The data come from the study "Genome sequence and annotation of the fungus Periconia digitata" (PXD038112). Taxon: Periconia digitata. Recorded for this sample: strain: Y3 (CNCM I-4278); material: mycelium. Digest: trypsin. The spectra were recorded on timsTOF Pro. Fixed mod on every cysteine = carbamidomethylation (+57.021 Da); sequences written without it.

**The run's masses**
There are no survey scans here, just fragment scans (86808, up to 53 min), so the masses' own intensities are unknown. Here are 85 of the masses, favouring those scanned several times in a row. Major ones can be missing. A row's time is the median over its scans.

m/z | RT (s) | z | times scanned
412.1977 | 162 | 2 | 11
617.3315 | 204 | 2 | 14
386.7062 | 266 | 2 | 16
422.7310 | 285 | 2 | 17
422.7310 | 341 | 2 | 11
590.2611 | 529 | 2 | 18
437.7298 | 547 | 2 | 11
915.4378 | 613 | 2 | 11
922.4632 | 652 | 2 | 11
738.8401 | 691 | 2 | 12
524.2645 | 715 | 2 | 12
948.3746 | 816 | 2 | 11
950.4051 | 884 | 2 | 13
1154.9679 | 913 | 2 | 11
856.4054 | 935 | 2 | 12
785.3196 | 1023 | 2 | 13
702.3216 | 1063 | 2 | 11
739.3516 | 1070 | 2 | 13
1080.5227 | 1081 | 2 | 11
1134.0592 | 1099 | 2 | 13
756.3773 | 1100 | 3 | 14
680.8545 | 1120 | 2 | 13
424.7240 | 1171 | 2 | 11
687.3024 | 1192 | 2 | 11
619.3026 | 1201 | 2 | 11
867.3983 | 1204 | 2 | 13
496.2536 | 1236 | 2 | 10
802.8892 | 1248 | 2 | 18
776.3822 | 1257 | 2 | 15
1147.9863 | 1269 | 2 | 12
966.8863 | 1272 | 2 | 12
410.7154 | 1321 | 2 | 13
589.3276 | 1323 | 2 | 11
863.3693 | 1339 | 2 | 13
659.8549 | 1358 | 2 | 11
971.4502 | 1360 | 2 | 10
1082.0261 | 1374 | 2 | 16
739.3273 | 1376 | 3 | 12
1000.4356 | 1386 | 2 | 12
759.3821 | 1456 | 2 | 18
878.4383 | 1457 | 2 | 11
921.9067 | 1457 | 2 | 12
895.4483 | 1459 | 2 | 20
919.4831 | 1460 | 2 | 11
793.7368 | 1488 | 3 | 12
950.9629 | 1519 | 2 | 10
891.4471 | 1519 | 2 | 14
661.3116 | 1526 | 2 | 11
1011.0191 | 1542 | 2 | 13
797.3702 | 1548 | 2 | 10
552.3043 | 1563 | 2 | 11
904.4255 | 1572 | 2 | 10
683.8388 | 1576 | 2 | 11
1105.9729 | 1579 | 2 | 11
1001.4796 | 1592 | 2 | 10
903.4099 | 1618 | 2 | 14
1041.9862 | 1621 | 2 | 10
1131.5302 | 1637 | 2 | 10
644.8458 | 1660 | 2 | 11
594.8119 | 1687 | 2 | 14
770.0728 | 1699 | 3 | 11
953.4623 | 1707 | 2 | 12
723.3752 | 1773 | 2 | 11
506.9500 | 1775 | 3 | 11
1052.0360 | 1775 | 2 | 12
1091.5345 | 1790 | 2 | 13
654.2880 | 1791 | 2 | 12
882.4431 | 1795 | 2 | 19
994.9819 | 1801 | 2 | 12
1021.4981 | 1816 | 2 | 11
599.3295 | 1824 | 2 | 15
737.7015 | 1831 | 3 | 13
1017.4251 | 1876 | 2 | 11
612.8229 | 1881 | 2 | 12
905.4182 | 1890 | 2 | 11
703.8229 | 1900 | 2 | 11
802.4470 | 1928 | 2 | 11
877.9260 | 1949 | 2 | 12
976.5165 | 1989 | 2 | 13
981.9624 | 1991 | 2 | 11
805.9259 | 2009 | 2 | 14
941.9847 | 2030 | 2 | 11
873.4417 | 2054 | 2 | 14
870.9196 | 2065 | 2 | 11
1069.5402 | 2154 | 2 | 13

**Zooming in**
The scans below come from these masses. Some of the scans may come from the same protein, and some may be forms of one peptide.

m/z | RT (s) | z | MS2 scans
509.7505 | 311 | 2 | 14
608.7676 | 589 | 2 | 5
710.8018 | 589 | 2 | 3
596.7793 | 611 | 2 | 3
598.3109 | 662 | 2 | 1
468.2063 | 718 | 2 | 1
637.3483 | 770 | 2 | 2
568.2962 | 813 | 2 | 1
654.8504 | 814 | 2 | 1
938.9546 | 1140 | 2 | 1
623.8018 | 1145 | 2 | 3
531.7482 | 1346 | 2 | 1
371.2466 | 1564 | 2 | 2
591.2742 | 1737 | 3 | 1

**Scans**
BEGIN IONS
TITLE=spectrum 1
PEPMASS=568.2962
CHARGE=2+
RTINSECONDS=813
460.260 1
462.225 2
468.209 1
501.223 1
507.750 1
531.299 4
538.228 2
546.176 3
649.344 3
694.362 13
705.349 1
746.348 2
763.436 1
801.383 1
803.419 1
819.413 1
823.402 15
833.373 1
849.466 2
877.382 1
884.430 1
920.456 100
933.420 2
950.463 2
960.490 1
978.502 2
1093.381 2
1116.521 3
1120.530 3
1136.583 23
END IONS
Identified fragments: 460.260 -> y3 +WVR, 531.299 -> y4 +A, 694.362 -> y5 +Y, 823.402 -> y6 +E, 920.456 -> y7 +P, 746.348 -> PEYAWV internal
Peptide call: SKPEYAWVR (very strong)
Source protein: Uncharacterized protein (PDIGIT_LOCUS988, A0A9W4U219)

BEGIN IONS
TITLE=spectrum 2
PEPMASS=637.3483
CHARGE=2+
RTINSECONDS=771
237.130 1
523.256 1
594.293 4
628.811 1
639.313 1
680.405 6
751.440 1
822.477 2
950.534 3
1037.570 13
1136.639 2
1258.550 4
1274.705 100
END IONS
Identified fragments: 680.405 -> y6, 751.440 -> y7 +A, 822.477 -> y8 +A, 950.534 -> y10 +GA, 1037.570 -> y11 +S, 1136.639 -> y12 +V, 237.130 -> b2 +HV, 523.256 -> b6, 594.293 -> b7 +A
Peptide call: HVSGAAAPPLPTR (very strong)
Source protein: Uncharacterized protein (PDIGIT_LOCUS988, A0A9W4U219)

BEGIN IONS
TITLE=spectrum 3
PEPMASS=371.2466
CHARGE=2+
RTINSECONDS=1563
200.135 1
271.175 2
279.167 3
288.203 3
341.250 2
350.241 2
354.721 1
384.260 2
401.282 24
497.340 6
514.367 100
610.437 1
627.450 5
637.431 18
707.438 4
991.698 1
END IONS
Identified fragments: 288.203 -> y2 +IR, 401.282 -> y3 +I, 514.367 -> y4 +L, 271.175 -> y2-NH3, 384.260 -> y3-NH3, 497.340 -> y4-NH3
Peptide call: LGGLIIR (weak)
Source protein: Xylanolytic transcriptional activator regulatory domain-containing protein (PDIGIT_LOCUS13877, A0A9W4UUP4), if the peptide is right

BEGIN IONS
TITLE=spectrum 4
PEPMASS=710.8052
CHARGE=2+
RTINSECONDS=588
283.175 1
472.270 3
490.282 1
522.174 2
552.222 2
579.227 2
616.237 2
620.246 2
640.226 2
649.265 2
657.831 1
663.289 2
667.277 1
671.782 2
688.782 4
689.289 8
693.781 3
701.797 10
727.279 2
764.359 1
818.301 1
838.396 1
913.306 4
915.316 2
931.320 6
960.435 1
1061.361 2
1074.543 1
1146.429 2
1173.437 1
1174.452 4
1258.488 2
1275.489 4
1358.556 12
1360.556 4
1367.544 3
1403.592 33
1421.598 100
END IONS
Identified fragments: -
Peptide call: not identified

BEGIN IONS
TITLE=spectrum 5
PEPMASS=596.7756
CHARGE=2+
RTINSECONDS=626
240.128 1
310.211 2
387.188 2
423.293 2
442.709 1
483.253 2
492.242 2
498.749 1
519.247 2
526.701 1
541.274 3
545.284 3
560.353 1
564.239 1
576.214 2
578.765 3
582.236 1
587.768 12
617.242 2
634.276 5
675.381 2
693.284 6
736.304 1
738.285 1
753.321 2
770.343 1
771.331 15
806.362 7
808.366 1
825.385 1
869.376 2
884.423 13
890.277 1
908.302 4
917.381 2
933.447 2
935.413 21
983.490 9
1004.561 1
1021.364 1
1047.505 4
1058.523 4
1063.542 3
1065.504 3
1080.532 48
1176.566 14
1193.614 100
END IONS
Identified fragments: 564.239 -> y4, 693.284 -> y5 +E, 806.362 -> y6 +L, 935.413 -> y7 +E, 387.188 -> b3 +EKE, 483.253 -> b4-NH3, 869.376 -> b7-H2O, 587.768 -> prec-H2O^2
Peptide call: EKELEEEMR (very strong)
Source protein: Uncharacterized protein (PDIGIT_LOCUS988, A0A9W4U219)
Probable second peptide in the scan: IPVLHDSNGNK (2+), giving 310.211 -> b3, 423.293 -> b4, 519.247 -> y5, 560.353 -> b5, 634.276 -> y6, 675.381 -> b6, 771.331 -> y7, 884.423 -> y8, 983.490 -> y9, 1080.532 -> y10

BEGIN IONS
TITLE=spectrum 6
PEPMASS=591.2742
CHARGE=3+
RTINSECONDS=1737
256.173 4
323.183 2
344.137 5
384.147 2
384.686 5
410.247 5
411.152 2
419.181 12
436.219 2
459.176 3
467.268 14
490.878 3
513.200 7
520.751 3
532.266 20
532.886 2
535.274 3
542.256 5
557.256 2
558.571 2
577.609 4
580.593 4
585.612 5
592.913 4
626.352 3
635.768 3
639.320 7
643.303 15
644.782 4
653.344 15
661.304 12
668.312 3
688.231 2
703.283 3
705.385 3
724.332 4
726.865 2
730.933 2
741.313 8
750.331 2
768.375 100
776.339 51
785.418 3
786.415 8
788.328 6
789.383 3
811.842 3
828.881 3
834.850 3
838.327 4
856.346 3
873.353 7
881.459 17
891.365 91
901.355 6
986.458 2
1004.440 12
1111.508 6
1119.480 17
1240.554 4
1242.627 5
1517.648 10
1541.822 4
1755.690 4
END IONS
Identified fragments: 419.181 -> y3 +EDR, 532.266 -> y4 +I, 661.304 -> y5 +E, 776.339 -> y6 +D, 891.365 -> y7 +D, 1004.440 -> y8 +L, 1119.480 -> y9 +D, 256.173 -> b2 +RV, 410.247 -> b4 +PG, 467.268 -> b5 +G, 653.344 -> b6 +W, 768.375 -> b7 +D, 384.686 -> b7^2, 881.459 -> b8 +L, 1111.508 -> b10 +DD, 1240.554 -> b11 +E, 643.303 -> y5-H2O, 873.353 -> y7-H2O, 986.458 -> y8-H2O, 644.782 -> y10-NH3^2, 750.331 -> y13-NH3^2, 668.312 -> b12-H2O^2, 585.612 -> prec-NH3^3
Peptide call: RVPGGWDLDDEIEDR (very strong)
Source protein: Uncharacterized protein (PDIGIT_LOCUS988, A0A9W4U219)

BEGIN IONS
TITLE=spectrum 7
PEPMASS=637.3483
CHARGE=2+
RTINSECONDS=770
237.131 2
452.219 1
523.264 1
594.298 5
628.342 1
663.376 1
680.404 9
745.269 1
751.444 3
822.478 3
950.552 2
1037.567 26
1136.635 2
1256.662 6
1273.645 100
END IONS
The same precursor as scan 2 and at about the same time. The peaks in common include scan 2's b6, b7, y6, y7, y8, y10, y11 and y12.
Identified fragments: 680.404 -> y6, 751.444 -> y7 +A, 822.478 -> y8 +A, 950.552 -> y10 +GA, 1037.567 -> y11 +S, 1136.635 -> y12 +V, 237.131 -> b2 +HV, 452.219 -> b5 +SGA, 523.264 -> b6 +A, 594.298 -> b7 +A, 663.376 -> y6-NH3, 628.342 -> prec-H2O^2
Peptide call: HVSGAAAPPLPTR (very strong)
Source protein: Uncharacterized protein (PDIGIT_LOCUS988, A0A9W4U219)

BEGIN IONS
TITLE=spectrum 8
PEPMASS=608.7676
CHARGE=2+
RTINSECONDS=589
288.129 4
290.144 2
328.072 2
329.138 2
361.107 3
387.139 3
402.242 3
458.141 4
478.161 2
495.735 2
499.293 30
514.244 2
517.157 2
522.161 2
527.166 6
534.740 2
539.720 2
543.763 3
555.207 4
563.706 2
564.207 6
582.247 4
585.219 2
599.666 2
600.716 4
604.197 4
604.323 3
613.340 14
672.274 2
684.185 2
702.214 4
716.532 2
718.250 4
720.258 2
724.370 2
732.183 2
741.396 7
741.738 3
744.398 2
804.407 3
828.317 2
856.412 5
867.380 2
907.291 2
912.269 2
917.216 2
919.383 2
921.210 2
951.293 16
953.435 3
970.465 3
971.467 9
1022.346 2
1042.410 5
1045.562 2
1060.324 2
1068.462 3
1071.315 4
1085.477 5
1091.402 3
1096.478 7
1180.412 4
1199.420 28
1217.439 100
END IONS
Identified fragments: 402.242 -> y3 +NIR, 499.293 -> y4 +P, 613.340 -> y5 +N, 741.396 -> y6 +Q, 856.412 -> y7 +D, 970.465 -> y8 +N, 1085.477 -> y9 +D, 361.107 -> b3 +MDN, 604.197 -> b5 +DQ, 718.250 -> b6 +N, 1042.410 -> b9 +PNI, 724.370 -> y6-NH3, 953.435 -> y8-NH3, 1068.462 -> y9-NH3, 534.740 -> y9-NH3^2, 458.141 -> b4-H2O
Peptide call: MDNDQNPNIR (very strong)
Source protein: Uncharacterized protein (PDIGIT_LOCUS988, A0A9W4U219)

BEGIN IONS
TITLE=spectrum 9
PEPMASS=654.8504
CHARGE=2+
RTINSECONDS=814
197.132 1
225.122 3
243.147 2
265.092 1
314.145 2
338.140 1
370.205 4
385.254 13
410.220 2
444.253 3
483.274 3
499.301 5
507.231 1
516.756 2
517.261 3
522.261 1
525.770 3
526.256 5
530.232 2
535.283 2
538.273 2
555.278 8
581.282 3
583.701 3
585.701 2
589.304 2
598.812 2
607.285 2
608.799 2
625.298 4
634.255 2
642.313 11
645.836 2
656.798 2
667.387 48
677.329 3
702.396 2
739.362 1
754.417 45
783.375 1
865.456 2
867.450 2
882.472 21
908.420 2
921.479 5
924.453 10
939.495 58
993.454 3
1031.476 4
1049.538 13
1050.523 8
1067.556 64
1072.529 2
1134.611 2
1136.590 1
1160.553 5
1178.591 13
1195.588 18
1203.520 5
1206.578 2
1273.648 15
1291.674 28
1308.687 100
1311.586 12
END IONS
Identified fragments: 385.254 -> y3 +PLR, 499.301 -> y4 +N, 667.387 -> y6 +PA, 754.417 -> y7 +S, 882.472 -> y8 +Q, 939.495 -> y9 +G, 1067.556 -> y10 +Q, 370.205 -> b3 +LQQ, 555.278 -> b5 +GQ, 642.313 -> b6 +S, 739.362 -> b7 +P, 924.453 -> b9 +AN, 1134.611 -> b11 +PL, 865.456 -> y8-NH3, 921.479 -> y9-H2O, 1049.538 -> y10-H2O, 1050.523 -> y10-NH3, 525.770 -> y10-NH3^2, 1178.591 -> y11-NH3, 589.304 -> y11-H2O^2, 225.122 -> b2-NH3, 625.298 -> b6-NH3, 1308.687 -> prec, 314.145 -> QQG internal
Peptide call: LQQGQSPANPLR (very strong)
Source protein: Uncharacterized protein (PDIGIT_LOCUS988, A0A9W4U219)

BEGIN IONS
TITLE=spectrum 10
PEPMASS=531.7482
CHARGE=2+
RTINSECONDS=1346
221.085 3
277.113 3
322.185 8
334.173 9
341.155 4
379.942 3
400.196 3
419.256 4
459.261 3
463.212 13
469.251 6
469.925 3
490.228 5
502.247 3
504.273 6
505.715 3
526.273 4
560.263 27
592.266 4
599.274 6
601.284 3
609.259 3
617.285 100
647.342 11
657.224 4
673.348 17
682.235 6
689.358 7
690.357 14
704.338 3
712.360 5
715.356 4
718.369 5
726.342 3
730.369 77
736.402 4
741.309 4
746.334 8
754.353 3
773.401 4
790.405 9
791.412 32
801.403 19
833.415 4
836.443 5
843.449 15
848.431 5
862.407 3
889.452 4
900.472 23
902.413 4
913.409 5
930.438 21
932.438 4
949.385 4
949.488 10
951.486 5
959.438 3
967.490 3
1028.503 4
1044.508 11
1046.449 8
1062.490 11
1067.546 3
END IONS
Identified fragments: 741.309 -> y6, 322.185 -> b3 +LAH, 469.251 -> b4 +F, 526.273 -> b5 +G, 673.348 -> b6 +F, 801.403 -> b7 +Q, 930.438 -> b8 +E, 913.409 -> b8-NH3, 773.401 -> a7, 1062.490 -> prec
Peptide call: LAHFGFQEN (strong)
Source protein: Uncharacterized protein (PDIGIT_LOCUS988, A0A9W4U219)

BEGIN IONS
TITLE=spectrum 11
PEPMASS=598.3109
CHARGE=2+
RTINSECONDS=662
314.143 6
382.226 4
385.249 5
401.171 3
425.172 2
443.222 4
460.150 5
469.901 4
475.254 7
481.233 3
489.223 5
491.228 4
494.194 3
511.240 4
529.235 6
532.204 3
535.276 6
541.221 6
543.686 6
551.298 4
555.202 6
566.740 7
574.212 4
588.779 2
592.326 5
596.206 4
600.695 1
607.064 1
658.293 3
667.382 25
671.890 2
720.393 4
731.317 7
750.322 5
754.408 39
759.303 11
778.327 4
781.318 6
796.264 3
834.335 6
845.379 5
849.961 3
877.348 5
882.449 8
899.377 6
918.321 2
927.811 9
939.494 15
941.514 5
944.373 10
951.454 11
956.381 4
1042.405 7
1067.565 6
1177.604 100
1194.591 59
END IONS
Against scan 9, this peptide measures about 113.08 Da lighter. Shared peaks include that scan's y3, y6, y7, y9 and y10. Shifted by that mass: scan 9's b6 to 529.235 (b5 here).
Identified fragments: 385.249 -> y3 +PLR, 667.382 -> y6 +PAN, 754.408 -> y7 +S, 939.494 -> y9 +GQ, 1067.565 -> y10 +Q, 314.143 -> b3 +QQG, 529.235 -> b5 +QS, 425.172 -> b4-NH3, 401.171 -> QGQS internal
Peptide call: QQGQSPANPLR (very strong)
Source protein: Uncharacterized protein (PDIGIT_LOCUS988, A0A9W4U219)

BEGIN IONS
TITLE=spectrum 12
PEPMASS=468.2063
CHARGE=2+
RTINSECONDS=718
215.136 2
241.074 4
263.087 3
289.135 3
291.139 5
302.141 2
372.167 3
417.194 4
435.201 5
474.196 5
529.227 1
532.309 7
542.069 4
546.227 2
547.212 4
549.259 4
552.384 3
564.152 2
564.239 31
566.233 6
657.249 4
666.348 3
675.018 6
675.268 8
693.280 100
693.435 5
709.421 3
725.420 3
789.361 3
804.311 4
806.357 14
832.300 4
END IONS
Against scan 5, the neutral mass is about 257.14 Da lighter. Shared peaks include that scan's y4, y5 and y6.
Identified fragments: 435.201 -> y3 +EMR, 564.239 -> y4 +E, 693.280 -> y5 +E, 806.357 -> y6 +L, 289.135 -> y2-NH3, 417.194 -> y3-H2O, 546.227 -> y4-H2O, 547.212 -> y4-NH3, 675.268 -> y5-H2O, 215.136 -> a2
Peptide call: ELEEEMR (very strong)
Source protein: Uncharacterized protein (PDIGIT_LOCUS988, A0A9W4U219)

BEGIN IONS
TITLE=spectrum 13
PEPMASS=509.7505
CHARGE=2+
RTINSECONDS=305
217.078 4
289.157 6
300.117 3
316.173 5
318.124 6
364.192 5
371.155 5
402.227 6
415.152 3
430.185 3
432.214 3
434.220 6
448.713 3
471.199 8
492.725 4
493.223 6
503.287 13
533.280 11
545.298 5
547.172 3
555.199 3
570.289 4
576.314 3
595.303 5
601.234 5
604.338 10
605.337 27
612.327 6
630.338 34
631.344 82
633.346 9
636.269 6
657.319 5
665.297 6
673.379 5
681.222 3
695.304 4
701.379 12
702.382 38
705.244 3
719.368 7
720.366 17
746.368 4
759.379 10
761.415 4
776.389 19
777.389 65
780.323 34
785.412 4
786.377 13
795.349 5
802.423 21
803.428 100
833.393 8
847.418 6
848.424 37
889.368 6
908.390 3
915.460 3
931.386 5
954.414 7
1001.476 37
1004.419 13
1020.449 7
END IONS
Identified fragments: -
Peptide call: no reliable match

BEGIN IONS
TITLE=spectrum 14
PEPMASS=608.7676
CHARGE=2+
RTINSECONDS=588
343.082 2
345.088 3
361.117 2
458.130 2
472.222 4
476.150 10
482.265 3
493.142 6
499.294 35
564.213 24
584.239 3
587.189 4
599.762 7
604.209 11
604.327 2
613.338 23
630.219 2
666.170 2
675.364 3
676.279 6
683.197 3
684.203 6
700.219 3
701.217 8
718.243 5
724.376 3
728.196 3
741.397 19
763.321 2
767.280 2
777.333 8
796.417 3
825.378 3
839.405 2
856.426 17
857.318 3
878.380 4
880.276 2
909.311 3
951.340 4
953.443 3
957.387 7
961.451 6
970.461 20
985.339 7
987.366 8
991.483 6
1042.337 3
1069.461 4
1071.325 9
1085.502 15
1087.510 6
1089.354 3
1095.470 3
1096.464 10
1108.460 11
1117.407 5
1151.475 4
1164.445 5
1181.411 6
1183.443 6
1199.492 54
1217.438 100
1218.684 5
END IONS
The same precursor as scan 8 and at about the same time. Shared peaks include that scan's b3, b5, b6, y4, y5, y6, y7 and y8.
Identified fragments: 499.294 -> y4, 613.338 -> y5 +N, 741.397 -> y6 +Q, 856.426 -> y7 +D, 970.461 -> y8 +N, 1085.502 -> y9 +D, 361.117 -> b3 +MDN, 476.150 -> b4 +D, 604.209 -> b5 +Q, 718.243 -> b6 +N, 482.265 -> y4-NH3, 724.376 -> y6-NH3, 839.405 -> y7-NH3, 953.443 -> y8-NH3, 458.130 -> b4-H2O, 701.217 -> b6-NH3, 599.762 -> prec-H2O^2
Peptide call: MDNDQNPNIR (very strong)
Source protein: Uncharacterized protein (PDIGIT_LOCUS988, A0A9W4U219)

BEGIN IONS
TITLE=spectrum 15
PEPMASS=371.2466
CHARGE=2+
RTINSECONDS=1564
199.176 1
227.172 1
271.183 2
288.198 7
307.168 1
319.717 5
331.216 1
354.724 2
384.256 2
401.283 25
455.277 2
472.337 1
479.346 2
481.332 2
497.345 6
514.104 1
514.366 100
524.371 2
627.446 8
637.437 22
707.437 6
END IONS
Identified fragments: -
Peptide call: no reliable match

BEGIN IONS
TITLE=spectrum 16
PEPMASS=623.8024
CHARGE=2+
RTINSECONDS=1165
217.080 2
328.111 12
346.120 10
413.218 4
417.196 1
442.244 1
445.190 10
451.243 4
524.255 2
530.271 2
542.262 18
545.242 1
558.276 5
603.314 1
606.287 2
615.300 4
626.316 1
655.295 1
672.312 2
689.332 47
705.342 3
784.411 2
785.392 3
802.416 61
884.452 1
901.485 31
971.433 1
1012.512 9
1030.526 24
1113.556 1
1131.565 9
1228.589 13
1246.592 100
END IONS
Identified fragments: 413.218 -> y3 +HTR, 542.262 -> y4 +E, 689.332 -> y5 +F, 802.416 -> y6 +L, 901.485 -> y7 +V, 451.243 -> y7^2, 1030.526 -> y8 +E, 1131.565 -> y9 +T, 217.080 -> b2 +DT, 346.120 -> b3 +E, 445.190 -> b4 +V, 558.276 -> b5 +L, 705.342 -> b6 +F, 971.433 -> b8 +EH, 524.255 -> y4-H2O, 672.312 -> y5-NH3, 784.411 -> y6-H2O, 785.392 -> y6-NH3, 884.452 -> y7-NH3, 442.244 -> y7-H2O^2, 1012.512 -> y8-H2O, 1113.556 -> y9-H2O, 328.111 -> b3-H2O, 417.196 -> a4, 615.300 -> prec-NH3^2, 1246.592 -> prec
Peptide call: DTEVLFEHTR (very strong)
Source protein: Uncharacterized protein (PDIGIT_LOCUS988, A0A9W4U219)

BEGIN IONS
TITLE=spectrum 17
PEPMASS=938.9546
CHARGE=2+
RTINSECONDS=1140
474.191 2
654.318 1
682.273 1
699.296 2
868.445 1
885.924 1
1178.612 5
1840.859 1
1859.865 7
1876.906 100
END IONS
Identified fragments: 654.318 -> y5, 868.445 -> y7 +TI, 1178.612 -> y10 +PNV, 474.191 -> b5, 699.296 -> b7 +PQ, 682.273 -> b7-NH3, 1876.906 -> prec
Peptide call: SQGNSPQPNVTIYNTTR (strong)
Source protein: Uncharacterized protein (PDIGIT_LOCUS988, A0A9W4U219)

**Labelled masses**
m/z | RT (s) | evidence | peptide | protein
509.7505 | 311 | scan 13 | no label | -
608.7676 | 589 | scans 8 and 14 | MDNDQNPNIR | Uncharacterized protein (A0A9W4U219)
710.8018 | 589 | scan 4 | no label | -
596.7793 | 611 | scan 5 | EKELEEEMR | Uncharacterized protein (A0A9W4U219)
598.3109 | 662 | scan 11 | QQGQSPANPLR | Uncharacterized protein (A0A9W4U219)
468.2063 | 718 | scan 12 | ELEEEMR | Uncharacterized protein (A0A9W4U219)
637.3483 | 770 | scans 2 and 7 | HVSGAAAPPLPTR | Uncharacterized protein (A0A9W4U219)
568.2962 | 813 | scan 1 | SKPEYAWVR | Uncharacterized protein (A0A9W4U219)
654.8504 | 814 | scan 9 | LQQGQSPANPLR | Uncharacterized protein (A0A9W4U219)
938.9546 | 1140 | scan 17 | SQGNSPQPNVTIYNTTR | Uncharacterized protein (A0A9W4U219)
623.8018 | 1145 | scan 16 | DTEVLFEHTR | Uncharacterized protein (A0A9W4U219)
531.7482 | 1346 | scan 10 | LAHFGFQEN | Uncharacterized protein (A0A9W4U219)
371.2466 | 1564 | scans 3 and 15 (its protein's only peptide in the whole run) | LGGLIIR (uncertain) | Xylanolytic transcriptional activator regulatory domain-containing protein (A0A9W4UUP4), if the peptide is right (rests on one peptide)
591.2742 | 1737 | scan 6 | RVPGGWDLDDEIEDR | Uncharacterized protein (A0A9W4U219)

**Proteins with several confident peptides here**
- Scans 1, 2, 5, 6, 7, 8, 9, 10, 11, 12, 14, 16 and 17: 11 peptides of Uncharacterized protein (PDIGIT_LOCUS988, A0A9W4U219). These scans cover residues 23-35, 57-83, 99-113, 394-402, 405-413, 427-438, 485-494 and 515-523 of its 551 residues.